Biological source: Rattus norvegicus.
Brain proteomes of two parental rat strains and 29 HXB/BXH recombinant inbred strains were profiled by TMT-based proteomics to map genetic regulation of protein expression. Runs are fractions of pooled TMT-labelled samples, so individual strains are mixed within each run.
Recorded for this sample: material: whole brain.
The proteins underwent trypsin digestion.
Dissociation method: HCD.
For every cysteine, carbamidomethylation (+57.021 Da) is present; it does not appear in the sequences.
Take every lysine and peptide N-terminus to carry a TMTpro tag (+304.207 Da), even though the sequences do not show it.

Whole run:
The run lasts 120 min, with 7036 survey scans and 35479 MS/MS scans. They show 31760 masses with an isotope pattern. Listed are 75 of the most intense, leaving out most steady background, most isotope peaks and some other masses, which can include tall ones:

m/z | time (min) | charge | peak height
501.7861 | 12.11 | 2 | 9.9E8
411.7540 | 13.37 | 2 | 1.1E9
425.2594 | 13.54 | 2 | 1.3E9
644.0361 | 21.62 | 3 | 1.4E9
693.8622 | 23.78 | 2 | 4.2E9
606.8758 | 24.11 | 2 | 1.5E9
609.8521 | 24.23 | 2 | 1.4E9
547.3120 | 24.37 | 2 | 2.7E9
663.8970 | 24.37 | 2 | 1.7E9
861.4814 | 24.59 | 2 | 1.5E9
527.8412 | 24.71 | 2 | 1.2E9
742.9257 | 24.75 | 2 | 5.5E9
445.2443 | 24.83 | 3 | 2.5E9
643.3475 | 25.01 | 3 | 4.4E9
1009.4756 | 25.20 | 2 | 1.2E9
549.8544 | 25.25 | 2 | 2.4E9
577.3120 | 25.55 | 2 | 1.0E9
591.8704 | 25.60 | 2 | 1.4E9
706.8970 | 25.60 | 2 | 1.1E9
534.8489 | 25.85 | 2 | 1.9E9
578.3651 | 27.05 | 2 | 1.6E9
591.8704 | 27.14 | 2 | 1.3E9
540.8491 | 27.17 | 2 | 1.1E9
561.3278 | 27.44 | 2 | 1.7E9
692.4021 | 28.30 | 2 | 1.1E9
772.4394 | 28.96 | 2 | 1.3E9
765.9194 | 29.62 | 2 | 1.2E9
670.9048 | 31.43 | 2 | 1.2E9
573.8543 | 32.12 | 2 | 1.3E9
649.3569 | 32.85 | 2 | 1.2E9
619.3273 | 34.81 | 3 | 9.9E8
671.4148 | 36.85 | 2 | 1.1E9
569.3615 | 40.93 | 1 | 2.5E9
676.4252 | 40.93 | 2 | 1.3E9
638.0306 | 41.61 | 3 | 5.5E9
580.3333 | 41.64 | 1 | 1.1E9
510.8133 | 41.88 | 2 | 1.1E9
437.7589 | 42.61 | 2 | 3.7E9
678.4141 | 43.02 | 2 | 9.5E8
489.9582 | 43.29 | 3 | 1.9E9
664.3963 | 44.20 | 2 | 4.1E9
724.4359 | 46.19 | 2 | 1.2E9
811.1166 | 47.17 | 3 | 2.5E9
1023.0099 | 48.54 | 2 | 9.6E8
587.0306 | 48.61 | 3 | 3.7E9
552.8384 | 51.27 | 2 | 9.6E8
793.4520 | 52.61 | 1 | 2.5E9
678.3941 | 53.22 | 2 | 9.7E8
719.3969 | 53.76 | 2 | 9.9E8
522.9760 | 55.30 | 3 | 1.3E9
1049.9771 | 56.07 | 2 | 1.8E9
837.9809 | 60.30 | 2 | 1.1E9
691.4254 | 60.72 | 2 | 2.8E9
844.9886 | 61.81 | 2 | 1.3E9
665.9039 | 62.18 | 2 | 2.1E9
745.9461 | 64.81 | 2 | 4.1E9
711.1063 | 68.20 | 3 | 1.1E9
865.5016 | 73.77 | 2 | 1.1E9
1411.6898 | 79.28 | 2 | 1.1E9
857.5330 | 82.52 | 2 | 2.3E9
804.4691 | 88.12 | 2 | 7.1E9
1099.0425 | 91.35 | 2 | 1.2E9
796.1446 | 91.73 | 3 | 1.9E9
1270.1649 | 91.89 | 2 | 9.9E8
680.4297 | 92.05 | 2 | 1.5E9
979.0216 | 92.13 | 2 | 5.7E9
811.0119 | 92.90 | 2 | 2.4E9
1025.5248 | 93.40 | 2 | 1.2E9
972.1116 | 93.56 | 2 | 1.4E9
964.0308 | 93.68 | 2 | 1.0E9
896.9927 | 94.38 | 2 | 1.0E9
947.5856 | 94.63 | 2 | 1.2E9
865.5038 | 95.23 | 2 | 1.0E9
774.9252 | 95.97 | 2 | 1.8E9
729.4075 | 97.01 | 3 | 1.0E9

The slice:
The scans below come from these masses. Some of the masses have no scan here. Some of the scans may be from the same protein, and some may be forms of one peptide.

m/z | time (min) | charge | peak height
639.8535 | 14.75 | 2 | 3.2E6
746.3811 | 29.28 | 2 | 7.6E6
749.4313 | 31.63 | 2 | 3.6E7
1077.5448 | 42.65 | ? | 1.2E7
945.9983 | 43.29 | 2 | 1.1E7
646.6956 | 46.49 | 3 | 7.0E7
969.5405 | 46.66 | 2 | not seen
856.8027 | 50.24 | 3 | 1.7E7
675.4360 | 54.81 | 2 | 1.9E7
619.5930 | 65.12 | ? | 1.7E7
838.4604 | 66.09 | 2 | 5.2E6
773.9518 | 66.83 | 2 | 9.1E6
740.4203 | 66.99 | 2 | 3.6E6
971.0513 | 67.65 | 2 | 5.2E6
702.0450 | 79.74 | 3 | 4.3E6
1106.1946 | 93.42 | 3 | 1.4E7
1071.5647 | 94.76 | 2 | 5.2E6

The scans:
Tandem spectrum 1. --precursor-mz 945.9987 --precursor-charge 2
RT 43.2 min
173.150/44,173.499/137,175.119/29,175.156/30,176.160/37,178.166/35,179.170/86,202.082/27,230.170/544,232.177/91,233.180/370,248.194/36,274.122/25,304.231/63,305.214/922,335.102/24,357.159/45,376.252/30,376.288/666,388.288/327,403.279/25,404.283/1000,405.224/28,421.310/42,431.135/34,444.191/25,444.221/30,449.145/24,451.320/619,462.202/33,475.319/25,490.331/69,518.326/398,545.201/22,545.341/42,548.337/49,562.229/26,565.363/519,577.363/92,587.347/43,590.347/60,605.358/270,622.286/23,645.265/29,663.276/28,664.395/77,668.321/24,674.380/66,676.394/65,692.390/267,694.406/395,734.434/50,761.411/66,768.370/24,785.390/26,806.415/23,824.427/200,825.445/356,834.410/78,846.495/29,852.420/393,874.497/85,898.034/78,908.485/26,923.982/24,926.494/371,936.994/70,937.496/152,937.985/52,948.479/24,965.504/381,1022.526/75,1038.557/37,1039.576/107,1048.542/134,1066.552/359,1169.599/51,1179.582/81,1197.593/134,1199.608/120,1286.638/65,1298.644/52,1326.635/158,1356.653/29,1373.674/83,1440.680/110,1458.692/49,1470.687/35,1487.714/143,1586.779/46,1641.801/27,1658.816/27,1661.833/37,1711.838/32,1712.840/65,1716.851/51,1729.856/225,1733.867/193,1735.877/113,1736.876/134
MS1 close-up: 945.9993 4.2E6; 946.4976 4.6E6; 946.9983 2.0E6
Identified fragments: 451.320: y1 | 565.363: y2 | 694.406: y3 | 825.445: y4 | 926.494: y5 | 1039.576: y6 | 1199.608: y7 | 1286.638: y8 | 1373.674: y9 | 1487.714: y10 | 404.283: b1 | 518.326: b2 | 605.358: b3 | 692.390: b4 | 852.420: b5 | 965.504: b6 | 1066.552: b7 | 1197.593: b8 | 1326.635: b9 | 1440.680: b10 | 548.337: y2-17 | 676.394: y3-18 | 908.485: y5-18 | 1356.653: y9-17 | 1470.687: y10-17 | 587.347: b3-18 | 674.380: b4-18 | 834.410: b5-18 | 948.479: b6-17 | 1048.542: b7-18 | 1179.582: b8-18 | 376.288: a1 | 490.331: a2 | 577.363: a3 | 664.395: a4 | 824.427: a5 | 1038.557: a7 | 1169.599: a8 | 1298.644: a9 | 936.994: precursor-18(2+) | 202.082: internal-NS | 274.122: internal-CL | 335.102: internal-SSC | 449.145: internal-NSSC | 462.202: internal-SCLT | 305.214: tag ion | 937.496: precursor-18(2+)+i
Sequences that fit: {"VNSSCLTMENK": "99%"}
Protein: Microtubule-actin cross-linking factor 1 (Macf1, D3ZHV2)

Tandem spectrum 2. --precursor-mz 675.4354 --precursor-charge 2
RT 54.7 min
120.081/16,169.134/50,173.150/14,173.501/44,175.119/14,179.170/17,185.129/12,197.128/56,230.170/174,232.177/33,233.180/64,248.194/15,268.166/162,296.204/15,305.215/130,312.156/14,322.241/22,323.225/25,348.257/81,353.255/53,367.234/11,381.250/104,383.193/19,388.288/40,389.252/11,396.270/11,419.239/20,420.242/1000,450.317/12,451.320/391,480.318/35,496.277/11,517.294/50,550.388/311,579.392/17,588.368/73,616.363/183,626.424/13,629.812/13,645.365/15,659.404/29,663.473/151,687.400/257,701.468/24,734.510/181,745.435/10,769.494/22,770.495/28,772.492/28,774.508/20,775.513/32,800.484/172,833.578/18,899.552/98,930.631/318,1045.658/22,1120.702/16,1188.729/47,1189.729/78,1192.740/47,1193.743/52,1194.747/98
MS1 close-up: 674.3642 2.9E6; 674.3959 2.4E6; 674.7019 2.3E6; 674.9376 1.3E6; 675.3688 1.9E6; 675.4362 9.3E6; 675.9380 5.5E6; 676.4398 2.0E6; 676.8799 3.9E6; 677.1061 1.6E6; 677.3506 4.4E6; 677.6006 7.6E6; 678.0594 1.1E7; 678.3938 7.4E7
Identified fragments: 451.320: y1 | 550.388: y2 | 663.473: y3 | 734.510: y4 | 833.578: y5 | 930.631: y6 | 420.242: b1 | 517.294: b2 | 616.363: b3 | 687.400: b4 | 800.484: b5 | 899.552: b6 | 588.368: a3 | 659.404: a4 | 772.492: a5 | 169.134: internal-PV-28 | 185.129: internal-AI | 197.128: internal-PV | 268.166: internal-PVA | 381.250: internal-PVAI | 480.318: internal-PVAIV | 305.215: tag ion
Sequences that fit: {"DPVAIVK": "90%"}
Protein: Large ribosomal subunit protein uL13m (Mrpl13, F7FDQ1)

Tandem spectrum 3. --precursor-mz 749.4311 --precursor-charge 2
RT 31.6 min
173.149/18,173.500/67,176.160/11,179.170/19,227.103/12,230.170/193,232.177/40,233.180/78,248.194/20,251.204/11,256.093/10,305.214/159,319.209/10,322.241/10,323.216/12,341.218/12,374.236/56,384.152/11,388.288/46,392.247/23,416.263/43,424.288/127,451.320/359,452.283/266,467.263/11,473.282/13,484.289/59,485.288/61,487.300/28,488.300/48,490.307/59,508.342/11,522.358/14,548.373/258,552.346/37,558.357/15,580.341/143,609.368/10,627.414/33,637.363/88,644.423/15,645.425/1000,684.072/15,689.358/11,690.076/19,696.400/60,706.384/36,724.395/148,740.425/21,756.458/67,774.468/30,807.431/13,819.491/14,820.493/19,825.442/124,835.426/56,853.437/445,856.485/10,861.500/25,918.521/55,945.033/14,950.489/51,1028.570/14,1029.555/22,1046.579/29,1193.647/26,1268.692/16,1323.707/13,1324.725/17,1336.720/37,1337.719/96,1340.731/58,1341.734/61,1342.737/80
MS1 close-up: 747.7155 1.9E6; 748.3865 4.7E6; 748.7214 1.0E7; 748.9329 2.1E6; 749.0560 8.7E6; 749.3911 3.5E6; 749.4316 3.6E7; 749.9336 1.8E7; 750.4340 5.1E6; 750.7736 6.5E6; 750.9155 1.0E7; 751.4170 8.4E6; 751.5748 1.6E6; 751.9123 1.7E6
Identified fragments: 451.320: y1 | 548.373: y2 | 645.425: y3 | 774.468: y4 | 861.500: y5 | 918.521: y6 | 1046.579: y7 | 452.283: b1 | 580.341: b2 | 637.363: b3 | 724.395: b4 | 853.437: b5 | 950.489: b6 | 627.414: y3-18 | 756.458: y4-18 | 1028.570: y7-18 | 1029.555: y7-17 | 706.384: b4-18 | 835.426: b5-18 | 424.288: a1 | 552.346: a2 | 609.368: a3 | 696.400: a4 | 825.442: a5 | 740.425: precursor-18(2+) | 227.103: internal-EP | 305.214: tag ion
Sequences that fit: {"FQGSEPPK": "99%"}
Protein: Gamma-aminobutyric acid type B receptor subunit 2 (Gabbr2, O88871)

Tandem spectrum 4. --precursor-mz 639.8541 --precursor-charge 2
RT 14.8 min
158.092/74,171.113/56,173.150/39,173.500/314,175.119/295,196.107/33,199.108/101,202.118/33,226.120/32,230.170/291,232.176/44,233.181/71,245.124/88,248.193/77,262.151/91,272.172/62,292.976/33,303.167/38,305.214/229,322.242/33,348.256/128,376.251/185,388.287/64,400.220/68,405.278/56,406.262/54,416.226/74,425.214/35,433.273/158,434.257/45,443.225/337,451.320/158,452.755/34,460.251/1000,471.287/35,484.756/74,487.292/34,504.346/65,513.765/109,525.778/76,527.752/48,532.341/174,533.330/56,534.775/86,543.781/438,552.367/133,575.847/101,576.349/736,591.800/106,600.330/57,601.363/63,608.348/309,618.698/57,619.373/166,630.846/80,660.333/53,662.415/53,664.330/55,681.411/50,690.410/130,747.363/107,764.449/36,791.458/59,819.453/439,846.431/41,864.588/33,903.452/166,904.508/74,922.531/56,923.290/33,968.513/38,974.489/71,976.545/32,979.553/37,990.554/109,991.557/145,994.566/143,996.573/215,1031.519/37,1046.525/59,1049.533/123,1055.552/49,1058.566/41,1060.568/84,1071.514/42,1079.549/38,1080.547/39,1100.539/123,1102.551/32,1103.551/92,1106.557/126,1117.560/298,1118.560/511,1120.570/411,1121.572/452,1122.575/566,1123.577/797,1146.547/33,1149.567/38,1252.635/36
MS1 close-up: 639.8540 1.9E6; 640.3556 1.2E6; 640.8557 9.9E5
Identified fragments: 175.119: y1 | 262.151: y2 | 460.251: y4 | 660.333: y6 | 747.363: y7 | 846.431: y8 | 903.452: y9 | 376.251: b1 | 433.273: b2 | 532.341: b3 | 619.373: b4 | 690.410: b5 | 819.453: b6 | 158.092: y1-17 | 245.124: y2-17 | 443.225: y4-17 | 601.363: b4-18 | 348.256: a1 | 405.278: a2 | 504.346: a3 | 662.415: a5 | 791.458: a6 | 630.846: precursor-18(2+) | 305.214: tag ion
Sequences that fit: {"AGVSAEPTSR": "99%"}
Protein: cGMP-dependent protein kinase 2 (Prkg2, Q64595)

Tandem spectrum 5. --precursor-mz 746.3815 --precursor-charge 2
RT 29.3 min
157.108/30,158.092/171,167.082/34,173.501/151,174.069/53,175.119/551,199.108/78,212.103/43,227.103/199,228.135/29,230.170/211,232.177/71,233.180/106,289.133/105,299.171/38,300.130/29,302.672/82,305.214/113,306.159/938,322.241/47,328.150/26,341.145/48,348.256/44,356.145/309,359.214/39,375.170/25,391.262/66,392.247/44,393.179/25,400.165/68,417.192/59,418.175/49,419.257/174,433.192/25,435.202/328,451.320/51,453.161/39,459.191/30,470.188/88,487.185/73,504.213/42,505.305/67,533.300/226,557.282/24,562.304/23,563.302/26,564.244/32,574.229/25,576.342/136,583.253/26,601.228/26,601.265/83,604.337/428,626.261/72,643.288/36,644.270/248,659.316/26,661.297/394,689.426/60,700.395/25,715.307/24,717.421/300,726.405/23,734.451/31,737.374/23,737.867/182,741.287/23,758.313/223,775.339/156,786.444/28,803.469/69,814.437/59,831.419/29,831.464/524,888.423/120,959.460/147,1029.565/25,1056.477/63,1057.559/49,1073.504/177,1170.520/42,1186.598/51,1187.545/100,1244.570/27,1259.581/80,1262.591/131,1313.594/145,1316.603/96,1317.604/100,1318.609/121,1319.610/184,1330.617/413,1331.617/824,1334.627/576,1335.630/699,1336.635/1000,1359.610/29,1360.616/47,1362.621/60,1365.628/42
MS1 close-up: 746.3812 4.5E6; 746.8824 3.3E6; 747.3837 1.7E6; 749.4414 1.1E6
Identified fragments: 175.119: y1 | 306.159: y2 | 435.202: y3 | 564.244: y4 | 661.297: y5 | 775.339: y6 | 888.423: y7 | 959.460: y8 | 1073.504: y9 | 419.257: b1 | 533.300: b2 | 604.337: b3 | 717.421: b4 | 831.464: b5 | 1057.559: b7 | 1186.598: b8 | 157.108: y1-18 | 158.092: y1-17 | 289.133: y2-17 | 417.192: y3-18 | 418.175: y3-17 | 643.288: y5-18 | 644.270: y5-17 | 758.313: y6-17 | 1056.477: y9-17 | 700.395: b4-17 | 814.437: b5-17 | 391.262: a1 | 505.305: a2 | 576.342: a3 | 689.426: a4 | 803.469: a5 | 1029.565: a7 | 737.374: precursor-18(2+) | 737.867: precursor-17(2+) | 199.108: internal-PE-28 | 212.103: internal-NP | 227.103: internal-PE | 228.135: internal-LN | 299.171: internal-NAL | 341.145: internal-NPE | 356.145: internal-PEE | 470.188: internal-NPEE | 487.185: internal-PEEM | 305.214: tag ion
Sequences that fit: {"NNALNPEEMR": "99%"}
Protein: a variant or close relative of Importin subunit alpha-5 (Kpna1, P83953)

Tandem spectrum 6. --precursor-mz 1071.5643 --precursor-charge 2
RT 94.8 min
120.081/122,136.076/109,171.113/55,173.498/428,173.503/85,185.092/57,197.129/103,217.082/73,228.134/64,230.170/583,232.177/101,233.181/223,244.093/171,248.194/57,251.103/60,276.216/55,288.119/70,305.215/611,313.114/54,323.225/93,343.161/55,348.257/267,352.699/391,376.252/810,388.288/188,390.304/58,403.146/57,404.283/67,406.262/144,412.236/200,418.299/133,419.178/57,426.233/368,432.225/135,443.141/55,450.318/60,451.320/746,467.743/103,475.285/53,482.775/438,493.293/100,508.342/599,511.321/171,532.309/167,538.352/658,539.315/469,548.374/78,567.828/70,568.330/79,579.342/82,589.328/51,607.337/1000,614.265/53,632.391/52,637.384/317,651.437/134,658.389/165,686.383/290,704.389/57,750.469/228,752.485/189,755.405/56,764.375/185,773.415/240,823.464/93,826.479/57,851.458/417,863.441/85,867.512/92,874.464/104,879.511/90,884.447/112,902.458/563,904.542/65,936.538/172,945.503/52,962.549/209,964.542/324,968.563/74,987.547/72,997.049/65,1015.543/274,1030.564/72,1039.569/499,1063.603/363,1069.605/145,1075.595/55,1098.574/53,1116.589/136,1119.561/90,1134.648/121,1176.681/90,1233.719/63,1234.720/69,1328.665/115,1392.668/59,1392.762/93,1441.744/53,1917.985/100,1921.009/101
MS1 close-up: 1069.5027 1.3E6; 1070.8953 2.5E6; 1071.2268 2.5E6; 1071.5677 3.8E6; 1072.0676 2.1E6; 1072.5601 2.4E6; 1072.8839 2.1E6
Identified fragments: 451.320: y1 | 508.342: y2 | 637.384: y3 | 750.469: y4 | 879.511: y5 | 376.252: b1 | 539.315: b2 | 686.383: b3 | 773.415: b4 | 902.458: b5 | 1015.543: b6 | 1116.589: b7 | 1392.668: b9 | 962.549: y6-64 | 1063.603: y7-64 | 1176.681: y8-64 | 1392.762: y10-64 | 755.405: b4-18 | 884.447: b5-18 | 1098.574: b7-18 | 1328.665: b9-64 | 348.257: a1 | 511.321: a2 | 658.389: a3 | 874.464: a5 | 987.547: a6 | 1039.569: precursor-64(2+) | 120.081: F immonium | 136.076: Y immonium | 305.215: tag ion
Sequences that fit: {"AYFSELTM[+15.9949]ELEGK": "99%"}
Protein: Microtubule-actin cross-linking factor 1 (Macf1, D3ZHV2)

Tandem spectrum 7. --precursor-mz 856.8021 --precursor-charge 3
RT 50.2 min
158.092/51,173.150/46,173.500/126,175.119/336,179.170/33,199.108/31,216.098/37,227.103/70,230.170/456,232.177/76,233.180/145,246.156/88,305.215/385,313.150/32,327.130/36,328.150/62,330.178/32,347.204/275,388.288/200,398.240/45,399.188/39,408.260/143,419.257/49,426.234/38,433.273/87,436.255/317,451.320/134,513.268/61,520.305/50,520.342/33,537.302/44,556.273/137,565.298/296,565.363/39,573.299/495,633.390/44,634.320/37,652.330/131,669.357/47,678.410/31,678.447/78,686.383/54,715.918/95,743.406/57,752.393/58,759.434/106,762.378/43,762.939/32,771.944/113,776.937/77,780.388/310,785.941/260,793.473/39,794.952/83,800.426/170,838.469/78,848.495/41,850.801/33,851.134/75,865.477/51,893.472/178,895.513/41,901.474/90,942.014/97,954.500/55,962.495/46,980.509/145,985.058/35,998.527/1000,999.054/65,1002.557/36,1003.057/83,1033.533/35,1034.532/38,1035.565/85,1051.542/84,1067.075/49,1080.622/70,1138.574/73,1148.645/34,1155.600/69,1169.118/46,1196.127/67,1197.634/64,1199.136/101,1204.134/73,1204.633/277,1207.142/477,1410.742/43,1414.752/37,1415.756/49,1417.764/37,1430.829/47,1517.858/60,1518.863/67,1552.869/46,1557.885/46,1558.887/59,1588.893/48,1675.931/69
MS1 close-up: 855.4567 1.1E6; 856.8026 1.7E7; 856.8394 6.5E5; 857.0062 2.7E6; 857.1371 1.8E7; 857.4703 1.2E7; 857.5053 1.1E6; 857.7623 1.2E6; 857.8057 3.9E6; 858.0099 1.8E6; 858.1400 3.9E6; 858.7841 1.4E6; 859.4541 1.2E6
Identified fragments: 175.119: y1 | 246.156: y2 | 347.204: y3 | 573.299: y5 | 686.383: y6 | 743.406: y7 | 800.426: y8 | 901.474: y9 | 998.527: y10 | 1430.829: y11 | 715.918: y11(2+) | 1517.858: y12 | 759.434: y12(2+) | 1588.893: y13 | 794.952: y13(2+) | 1675.931: y14 | 838.469: y14(2+) | 1002.557: y17(2+) | 1067.075: y18(2+) | 436.255: b1 | 565.298: b2 | 652.330: b3 | 780.388: b4 | 893.472: b5 | 980.509: b6 | 1051.542: b7 | 1138.574: b8 | 785.941: b9(2+) | 942.014: b13(2+) | 158.092: y1-17 | 330.178: y3-17 | 556.273: y5-17 | 669.357: y6-17 | 634.320: b3-18 | 762.378: b4-18 | 962.495: b6-18 | 1033.533: b7-18 | 1552.869: b9-18 | 776.937: b9-18(2+) | 408.260: a1 | 537.302: a2 | 752.393: a4 | 865.477: a5 | 850.801: precursor-18(3+) | 851.134: precursor-17(3+) | 199.108: internal-PT | 216.098: internal-SQ | 227.103: internal-PE | 313.150: internal-PTGG | 328.150: internal-PET | 399.188: internal-PETA | 426.234: internal-PTGGL | 520.342: internal-SK | 678.410: internal-SASK | 305.215: tag ion | 1003.057: y17(2+)+i | 1034.532: b7-18+i | 1518.863: y12+i
Sequences that fit: {"MESQLSASKPTGGLPETAR": "99%"}
Protein: Microtubule-actin cross-linking factor 1 (Macf1, D3ZHV2)

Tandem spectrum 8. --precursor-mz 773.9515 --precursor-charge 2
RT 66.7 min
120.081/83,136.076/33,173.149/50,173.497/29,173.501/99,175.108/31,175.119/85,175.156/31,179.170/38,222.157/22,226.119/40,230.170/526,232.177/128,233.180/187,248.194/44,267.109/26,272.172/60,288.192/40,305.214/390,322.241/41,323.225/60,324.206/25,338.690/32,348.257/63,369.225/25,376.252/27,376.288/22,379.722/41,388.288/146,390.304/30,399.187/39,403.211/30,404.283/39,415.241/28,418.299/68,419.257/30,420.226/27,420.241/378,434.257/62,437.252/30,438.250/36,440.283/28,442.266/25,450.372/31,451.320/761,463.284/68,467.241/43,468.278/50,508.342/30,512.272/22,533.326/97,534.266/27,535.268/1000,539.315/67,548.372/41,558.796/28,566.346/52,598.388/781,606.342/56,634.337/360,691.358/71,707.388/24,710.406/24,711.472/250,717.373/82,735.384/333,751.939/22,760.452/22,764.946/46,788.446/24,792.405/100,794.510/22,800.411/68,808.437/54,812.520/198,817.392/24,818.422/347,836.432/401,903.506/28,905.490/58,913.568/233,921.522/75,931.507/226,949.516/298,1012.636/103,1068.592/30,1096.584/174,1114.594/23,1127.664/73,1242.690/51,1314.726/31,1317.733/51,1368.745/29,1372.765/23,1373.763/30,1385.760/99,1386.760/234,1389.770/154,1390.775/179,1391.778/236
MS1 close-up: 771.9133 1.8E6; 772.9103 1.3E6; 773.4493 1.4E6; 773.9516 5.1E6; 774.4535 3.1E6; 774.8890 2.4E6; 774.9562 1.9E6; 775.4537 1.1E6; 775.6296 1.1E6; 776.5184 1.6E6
Identified fragments: 451.320: y1 | 598.388: y2 | 711.472: y3 | 812.520: y4 | 913.568: y5 | 1012.636: y6 | 1127.664: y7 | 420.241: b1 | 535.268: b2 | 634.337: b3 | 735.384: b4 | 836.432: b5 | 949.516: b6 | 1096.584: b7 | 794.510: y4-18 | 717.373: b4-18 | 818.422: b5-18 | 931.507: b6-18 | 606.342: a3 | 707.388: a4 | 808.437: a5 | 921.522: a6 | 1068.592: a7 | 764.946: precursor-18(2+) | 120.081: F immonium | 305.214: tag ion
Sequences that fit: {"DDVTTIFK": "99%"}
Protein: Hamartin (Tsc1, Q9Z136)

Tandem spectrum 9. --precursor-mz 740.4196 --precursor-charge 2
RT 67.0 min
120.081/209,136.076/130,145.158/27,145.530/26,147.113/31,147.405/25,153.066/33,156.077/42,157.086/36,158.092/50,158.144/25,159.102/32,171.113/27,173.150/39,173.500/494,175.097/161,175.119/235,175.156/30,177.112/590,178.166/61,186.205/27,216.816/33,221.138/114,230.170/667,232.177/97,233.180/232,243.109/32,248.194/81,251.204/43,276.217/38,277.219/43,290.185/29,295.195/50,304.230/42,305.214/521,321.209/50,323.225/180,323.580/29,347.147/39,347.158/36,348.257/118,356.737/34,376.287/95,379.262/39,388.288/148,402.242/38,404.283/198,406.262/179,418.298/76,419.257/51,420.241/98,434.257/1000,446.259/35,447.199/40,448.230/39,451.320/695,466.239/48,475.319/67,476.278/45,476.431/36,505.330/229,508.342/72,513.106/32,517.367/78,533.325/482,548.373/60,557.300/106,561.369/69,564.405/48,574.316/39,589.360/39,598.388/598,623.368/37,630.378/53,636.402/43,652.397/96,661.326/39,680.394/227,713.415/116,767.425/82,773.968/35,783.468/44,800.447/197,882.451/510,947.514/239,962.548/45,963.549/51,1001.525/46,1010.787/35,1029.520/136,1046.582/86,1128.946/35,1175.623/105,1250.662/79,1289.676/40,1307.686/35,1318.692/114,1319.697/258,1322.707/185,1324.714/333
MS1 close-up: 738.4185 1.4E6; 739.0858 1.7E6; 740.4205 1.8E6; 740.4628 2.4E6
Identified fragments: 451.320: y1 | 598.388: y2 | 713.415: y3 | 800.447: y4 | 947.514: y5 | 1046.582: y6 | 434.257: b1 | 533.325: b2 | 680.394: b3 | 767.425: b4 | 882.451: b5 | 1029.520: b6 | 406.262: a1 | 505.330: a2 | 652.397: a3 | 1001.525: a6 | 120.081: F immonium | 305.214: tag ion
Sequences that fit: {"EVFSDFK": "99%"}
Protein: Ubiquitin conjugation factor E4 (Ube4b, A0A8I6GAW9)

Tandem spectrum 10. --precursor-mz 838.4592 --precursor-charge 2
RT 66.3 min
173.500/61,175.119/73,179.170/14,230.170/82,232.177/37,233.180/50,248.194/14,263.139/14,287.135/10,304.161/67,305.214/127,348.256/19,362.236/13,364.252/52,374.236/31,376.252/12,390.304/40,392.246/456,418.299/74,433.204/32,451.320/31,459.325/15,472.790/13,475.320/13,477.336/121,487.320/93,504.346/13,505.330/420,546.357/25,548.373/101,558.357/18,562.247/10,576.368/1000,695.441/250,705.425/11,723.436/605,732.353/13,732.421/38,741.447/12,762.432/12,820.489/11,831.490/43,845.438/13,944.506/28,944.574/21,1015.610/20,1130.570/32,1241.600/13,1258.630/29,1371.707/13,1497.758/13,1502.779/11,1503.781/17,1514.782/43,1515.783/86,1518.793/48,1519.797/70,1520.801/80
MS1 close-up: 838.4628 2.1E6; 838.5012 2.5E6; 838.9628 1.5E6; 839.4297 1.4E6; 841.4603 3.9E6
Identified fragments: 175.119: y1 | 304.161: y2 | 433.204: y3 | 562.247: y4 | 732.353: y6 | 845.438: y7 | 944.506: y8 | 1130.570: y10 | 1258.630: y11 | 418.299: b1 | 546.357: b2 | 732.421: b4 | 831.490: b5 | 944.574: b6 | 1015.610: b7 | 287.135: y2-17 | 1241.600: y11-17 | 390.304: a1 | 305.214: tag ion
Sequences that fit: {"LQGEVLAVEEER": "90%"}
Protein: Pleckstrin homology-like domain, family B, member 1 (Phldb1, A0ABK0LXJ5)

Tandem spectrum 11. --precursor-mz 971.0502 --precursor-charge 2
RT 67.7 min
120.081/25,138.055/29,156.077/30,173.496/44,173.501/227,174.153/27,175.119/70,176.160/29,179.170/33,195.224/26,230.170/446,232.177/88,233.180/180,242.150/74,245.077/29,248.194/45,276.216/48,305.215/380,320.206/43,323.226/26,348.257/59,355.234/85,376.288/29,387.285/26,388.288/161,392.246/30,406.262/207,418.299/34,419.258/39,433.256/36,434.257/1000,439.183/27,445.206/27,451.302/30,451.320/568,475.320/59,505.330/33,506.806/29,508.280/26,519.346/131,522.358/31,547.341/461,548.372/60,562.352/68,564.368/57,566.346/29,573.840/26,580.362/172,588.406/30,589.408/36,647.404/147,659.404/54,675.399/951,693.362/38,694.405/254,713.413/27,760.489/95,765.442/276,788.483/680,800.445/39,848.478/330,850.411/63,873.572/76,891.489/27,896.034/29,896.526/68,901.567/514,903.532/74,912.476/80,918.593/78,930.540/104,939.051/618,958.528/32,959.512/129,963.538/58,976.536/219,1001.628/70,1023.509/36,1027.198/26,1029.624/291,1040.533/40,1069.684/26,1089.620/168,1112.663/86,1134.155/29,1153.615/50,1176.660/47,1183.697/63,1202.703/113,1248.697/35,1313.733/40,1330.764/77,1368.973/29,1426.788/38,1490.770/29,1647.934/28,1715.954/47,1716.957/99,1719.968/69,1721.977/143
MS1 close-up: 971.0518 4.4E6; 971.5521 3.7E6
Identified fragments: 451.320: y1 | 580.362: y2 | 694.405: y3 | 765.442: y4 | 912.476: y5 | 1040.533: y6 | 1153.615: y7 | 434.257: b1 | 547.341: b2 | 675.399: b3 | 788.483: b4 | 901.567: b5 | 1029.624: b6 | 1176.660: b7 | 1490.770: b10 | 562.352: y2-18 | 848.478: y5-64 | 976.536: y6-64 | 1023.509: y6-17 | 1089.620: y7-64 | 1202.703: y8-64 | 1248.697: y8-18 | 1330.764: y9-64 | 1112.663: b7-64 | 1183.697: b8-64 | 1426.788: b10-64 | 406.262: a1 | 519.346: a2 | 647.404: a3 | 760.489: a4 | 873.572: a5 | 1001.628: a6 | 939.051: precursor-64(2+) | 242.150: internal-IQ | 355.234: internal-IQL | 305.215: tag ion
Sequences that fit: {"EIQLLQM[+15.9949]ANEK": "99%"}
Protein: TBC1 domain family member 24 (Tbc1d24, A0A0G2K5B0)

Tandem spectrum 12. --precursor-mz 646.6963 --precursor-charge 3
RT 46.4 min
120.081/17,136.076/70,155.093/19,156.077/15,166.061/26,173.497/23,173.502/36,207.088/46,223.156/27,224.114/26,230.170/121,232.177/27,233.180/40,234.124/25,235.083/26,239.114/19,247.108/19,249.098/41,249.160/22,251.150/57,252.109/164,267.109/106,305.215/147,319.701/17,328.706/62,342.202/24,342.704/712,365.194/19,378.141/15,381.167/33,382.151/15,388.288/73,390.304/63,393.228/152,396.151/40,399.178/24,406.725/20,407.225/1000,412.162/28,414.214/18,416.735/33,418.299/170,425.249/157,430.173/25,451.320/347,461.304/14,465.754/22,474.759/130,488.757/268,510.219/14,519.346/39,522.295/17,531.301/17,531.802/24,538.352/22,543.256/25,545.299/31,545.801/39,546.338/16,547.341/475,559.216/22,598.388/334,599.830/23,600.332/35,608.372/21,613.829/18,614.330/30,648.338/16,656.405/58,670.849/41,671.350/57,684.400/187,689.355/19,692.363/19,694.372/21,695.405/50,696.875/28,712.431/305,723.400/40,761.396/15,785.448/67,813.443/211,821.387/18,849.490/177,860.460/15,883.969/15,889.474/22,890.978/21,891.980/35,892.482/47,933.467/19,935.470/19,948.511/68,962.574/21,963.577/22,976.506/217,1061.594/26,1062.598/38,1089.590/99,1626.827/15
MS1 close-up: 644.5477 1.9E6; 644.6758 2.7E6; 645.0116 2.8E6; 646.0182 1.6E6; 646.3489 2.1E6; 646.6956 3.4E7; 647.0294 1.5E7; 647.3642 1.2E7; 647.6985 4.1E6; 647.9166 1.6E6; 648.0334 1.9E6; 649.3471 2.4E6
Identified fragments: 451.320: y1 | 598.388: y2 | 712.431: y3 | 849.490: y4 | 425.249: y4(2+) | 962.574: y5 | 418.299: b1 | 547.341: b2 | 684.400: b3 | 342.704: b3(2+) | 813.443: b4 | 407.225: b4(2+) | 976.506: b5 | 488.757: b5(2+) | 1089.590: b6 | 545.299: b6(2+) | 613.829: b7(2+) | 670.849: b8(2+) | 695.405: y3-17 | 416.735: y4-17(2+) | 390.304: a1 | 519.346: a2 | 656.405: a3 | 785.448: a4 | 948.511: a5 | 1061.594: a6 | 223.156: internal-IH-28 | 224.114: internal-HN-28 | 239.114: internal-EH-28 | 249.098: internal-EH-18 | 251.150: internal-IH | 252.109: internal-HN | 267.109: internal-EH | 365.194: internal-IHN | 378.141: internal-EHE-18 | 396.151: internal-EHE | 399.178: internal-HNF | 412.162: internal-HEY-18 | 414.214: internal-YIH | 430.173: internal-HEY | 543.256: internal-HEYI | 559.216: internal-EHEY | 120.081: F immonium | 136.076: Y immonium | 305.215: tag ion | 545.801: b6(2+)+i | 671.350: b8(2+)+i | 963.577: y5+i
Sequences that fit: {"LEHEYIHNFK": "99%"}
Protein: Microtubule-associated protein RP/EB family member 3 (Mapre3, A0A8I6A6V2) (or a close relative)

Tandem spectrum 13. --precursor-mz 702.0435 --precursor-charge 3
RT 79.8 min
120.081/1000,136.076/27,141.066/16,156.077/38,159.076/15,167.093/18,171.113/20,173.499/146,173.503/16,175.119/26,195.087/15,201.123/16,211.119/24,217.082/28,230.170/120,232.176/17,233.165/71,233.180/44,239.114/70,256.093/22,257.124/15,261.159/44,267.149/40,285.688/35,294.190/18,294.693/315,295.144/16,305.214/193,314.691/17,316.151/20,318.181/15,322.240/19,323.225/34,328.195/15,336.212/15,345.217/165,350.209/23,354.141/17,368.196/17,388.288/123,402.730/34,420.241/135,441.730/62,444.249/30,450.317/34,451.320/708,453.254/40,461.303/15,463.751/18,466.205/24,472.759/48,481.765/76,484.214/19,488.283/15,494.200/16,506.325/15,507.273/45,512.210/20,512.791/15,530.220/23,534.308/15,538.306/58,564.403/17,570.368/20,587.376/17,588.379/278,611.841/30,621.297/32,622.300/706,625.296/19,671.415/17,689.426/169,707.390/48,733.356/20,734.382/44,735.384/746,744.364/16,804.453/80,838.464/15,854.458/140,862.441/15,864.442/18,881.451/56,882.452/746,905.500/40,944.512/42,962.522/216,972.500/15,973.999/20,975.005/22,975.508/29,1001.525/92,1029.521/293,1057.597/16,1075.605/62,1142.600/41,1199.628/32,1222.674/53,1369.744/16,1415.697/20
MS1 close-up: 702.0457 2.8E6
Identified fragments: 451.320: y1 | 588.379: y2 | 294.693: y2(2+) | 689.426: y3 | 345.217: y3(2+) | 804.453: y4 | 402.730: y4(2+) | 905.500: y5 | 453.254: y5(2+) | 962.522: y6 | 481.765: y6(2+) | 1075.605: y7 | 538.306: y7(2+) | 1222.674: y8 | 611.841: y8(2+) | 1369.744: y9 | 420.241: b1 | 507.273: b2 | 622.300: b3 | 735.384: b4 | 882.452: b5 | 1029.521: b6 | 1142.600: b7 | 1199.628: b8 | 1415.697: b10 | 570.368: y2-18 | 671.415: y3-18 | 336.212: y3-18(2+) | 444.249: y5-18(2+) | 944.512: y6-18 | 472.759: y6-18(2+) | 1057.597: y7-18 | 864.442: b5-18 | 707.390: a4 | 854.458: a5 | 1001.525: a6 | 141.066: internal-GT-18 | 159.076: internal-GT | 171.113: internal-LG | 211.119: internal-TH-28 | 217.082: internal-TD | 233.165: internal-LF-28 | 239.114: internal-TH | 261.159: internal-LF | 267.149: internal-FF-28 | 295.144: internal-FF | 316.151: internal-SDL | 318.181: internal-FLG | 354.141: internal-DTH | 120.081: F immonium | 305.214: tag ion
Sequences that fit: {"DSDLFFLGTDTHK": "99%"}
Protein: HMG-box containing 4 (Hmgxb4, A0ABK0LC40)

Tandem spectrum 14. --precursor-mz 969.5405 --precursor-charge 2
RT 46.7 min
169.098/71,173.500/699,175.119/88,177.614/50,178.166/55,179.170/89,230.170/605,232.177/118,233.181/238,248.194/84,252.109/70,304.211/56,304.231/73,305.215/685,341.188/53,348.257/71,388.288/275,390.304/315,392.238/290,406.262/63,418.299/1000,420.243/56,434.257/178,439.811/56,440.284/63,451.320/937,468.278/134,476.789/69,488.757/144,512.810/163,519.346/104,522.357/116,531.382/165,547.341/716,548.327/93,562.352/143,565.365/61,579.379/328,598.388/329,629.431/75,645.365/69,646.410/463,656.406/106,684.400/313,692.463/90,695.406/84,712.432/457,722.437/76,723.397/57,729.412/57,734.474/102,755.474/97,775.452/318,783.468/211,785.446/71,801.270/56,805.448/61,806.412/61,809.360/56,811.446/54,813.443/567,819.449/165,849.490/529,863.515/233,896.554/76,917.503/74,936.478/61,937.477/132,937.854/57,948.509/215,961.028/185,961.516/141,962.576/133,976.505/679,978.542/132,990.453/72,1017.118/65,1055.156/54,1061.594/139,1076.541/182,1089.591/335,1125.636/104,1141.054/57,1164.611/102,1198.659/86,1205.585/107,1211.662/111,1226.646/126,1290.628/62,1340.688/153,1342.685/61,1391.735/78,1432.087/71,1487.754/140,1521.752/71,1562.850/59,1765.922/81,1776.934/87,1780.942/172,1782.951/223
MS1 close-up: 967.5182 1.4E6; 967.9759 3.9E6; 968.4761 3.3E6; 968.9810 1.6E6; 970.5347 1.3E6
Same neutral mass as scan 12, in a different charge state and at about the same time. Shared peaks include that scan's b5, b5(2+), b6, y1, y2, y3, y4 and y5.
Identified fragments: 451.320: y1 | 598.388: y2 | 712.432: y3 | 849.490: y4 | 962.576: y5 | 1125.636: y6 | 1391.735: y8 | 418.299: b1 | 547.341: b2 | 684.400: b3 | 813.443: b4 | 976.505: b5 | 488.757: b5(2+) | 1089.591: b6 | 1226.646: b7 | 1340.688: b8 | 1487.754: b9 | 695.406: y3-17 | 390.304: a1 | 519.346: a2 | 656.406: a3 | 785.446: a4 | 948.509: a5 | 1061.594: a6 | 1198.659: a7 | 961.028: precursor-17(2+) | 252.109: internal-HN | 305.215: tag ion
Sequences that fit: {"LEHEYIHNFK": "99%"}
Protein: Microtubule-associated protein RP/EB family member 3 (Mapre3, A0A8I6A6V2) (or a close relative)

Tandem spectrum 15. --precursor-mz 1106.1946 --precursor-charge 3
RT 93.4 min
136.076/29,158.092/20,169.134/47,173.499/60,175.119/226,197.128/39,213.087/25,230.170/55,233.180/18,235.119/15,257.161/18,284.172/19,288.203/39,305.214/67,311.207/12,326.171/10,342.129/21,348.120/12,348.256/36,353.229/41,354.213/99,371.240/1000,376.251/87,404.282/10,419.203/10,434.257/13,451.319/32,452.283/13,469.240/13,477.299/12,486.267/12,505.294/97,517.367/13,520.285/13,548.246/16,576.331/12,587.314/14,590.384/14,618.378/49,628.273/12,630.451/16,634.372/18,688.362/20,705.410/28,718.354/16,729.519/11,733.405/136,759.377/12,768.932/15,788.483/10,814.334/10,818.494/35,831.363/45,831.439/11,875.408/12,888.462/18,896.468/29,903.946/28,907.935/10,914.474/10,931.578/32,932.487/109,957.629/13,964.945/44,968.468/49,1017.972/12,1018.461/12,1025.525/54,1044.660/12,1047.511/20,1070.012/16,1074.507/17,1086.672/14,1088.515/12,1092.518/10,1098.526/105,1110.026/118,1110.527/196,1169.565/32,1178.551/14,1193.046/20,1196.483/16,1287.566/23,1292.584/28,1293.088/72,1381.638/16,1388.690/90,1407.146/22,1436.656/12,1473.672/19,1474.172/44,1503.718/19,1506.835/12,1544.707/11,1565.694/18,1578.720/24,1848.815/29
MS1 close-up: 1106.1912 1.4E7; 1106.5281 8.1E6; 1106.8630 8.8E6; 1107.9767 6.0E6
Identified fragments: 175.119: y1 | 371.240: y3 | 486.267: y4 | 587.314: y5 | 718.354: y6 | 831.439: y7 | 932.487: y8 | 1047.511: y9 | 1178.551: y10 | 1388.690: y12 | 1503.718: y13 | 903.946: y15(2+) | 968.468: y16(2+) | 1074.507: y18(2+) | 1110.026: y19(2+) | 1292.584: y22(2+) | 376.251: b1 | 505.294: b2 | 618.378: b3 | 733.405: b4 | 896.468: b5 | 1098.526: b7 | 1169.565: b8 | 1381.638: b10 | 964.945: b14(2+) | 1070.012: b16(2+) | 1193.046: b18(2+) | 1473.672: b23(2+) | 158.092: y1-17 | 257.161: y2-17 | 353.229: y3-18 | 354.213: y3-17 | 469.240: y4-17 | 914.474: y8-18 | 1407.146: b22-18(2+) | 348.256: a1 | 477.299: a2 | 590.384: a3 | 705.410: a4 | 169.134: internal-PV-28 | 197.128: internal-PV | 213.087: internal-PD | 326.171: internal-DPL | 342.129: internal-PDE | 348.120: internal-MDT | 419.203: internal-FRD | 548.246: internal-DEFR | 136.076: Y immonium | 305.214: tag ion | 1110.527: y19(2+)+i | 1293.088: y22(2+)+i | 1474.172: b23(2+)+i
Sequences that fit: {"AEIDYSDAPDEFRDPLMDTLMTDPVR": "99%"}
Protein: Ubiquitin conjugation factor E4 (Ube4b, A0A8I6GAW9)

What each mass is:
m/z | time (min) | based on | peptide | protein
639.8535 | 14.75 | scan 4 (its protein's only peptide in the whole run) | AGVSAEPTSR | Prkg2 (rests on one peptide)
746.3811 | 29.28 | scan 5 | NNALNPEEMR | a variant or close relative of Kpna1
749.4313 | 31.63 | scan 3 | FQGSEPPK | Gabbr2
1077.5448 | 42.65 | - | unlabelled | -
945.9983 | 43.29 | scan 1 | VNSSCLTMENK | Macf1
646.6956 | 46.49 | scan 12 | LEHEYIHNFK | Mapre3 (or a close relative)
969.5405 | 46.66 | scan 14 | LEHEYIHNFK | Mapre3 (or a close relative)
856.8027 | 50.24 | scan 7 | MESQLSASKPTGGLPETAR | Macf1
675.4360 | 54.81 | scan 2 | DPVAIVK | Mrpl13
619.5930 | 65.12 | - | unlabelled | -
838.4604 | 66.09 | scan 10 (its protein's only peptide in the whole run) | LQGEVLAVEEER | Phldb1 (rests on one peptide)
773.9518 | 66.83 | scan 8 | DDVTTIFK | Tsc1
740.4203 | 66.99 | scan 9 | EVFSDFK | Ube4b
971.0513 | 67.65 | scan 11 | EIQLLQM[+15.9949]ANEK | Tbc1d24
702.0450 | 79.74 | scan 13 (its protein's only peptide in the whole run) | DSDLFFLGTDTHK | Hmgxb4 (rests on one peptide)
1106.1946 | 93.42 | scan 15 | AEIDYSDAPDEFRDPLMDTLMTDPVR | Ube4b
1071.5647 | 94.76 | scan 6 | AYFSELTM[+15.9949]ELEGK | Macf1

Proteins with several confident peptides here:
- Scans 1, 6 and 7: 3 peptides of Microtubule-actin cross-linking factor 1 (Macf1, D3ZHV2). These scans cover residues 720-732, 3045-3055 and 4393-4411 of its 5430 residues.
- Scans 9 and 15: 2 peptides of Ubiquitin conjugation factor E4 (Ube4b, A0A8I6GAW9). These scans cover residues 193-199 and 1307-1332 of its 1388 residues.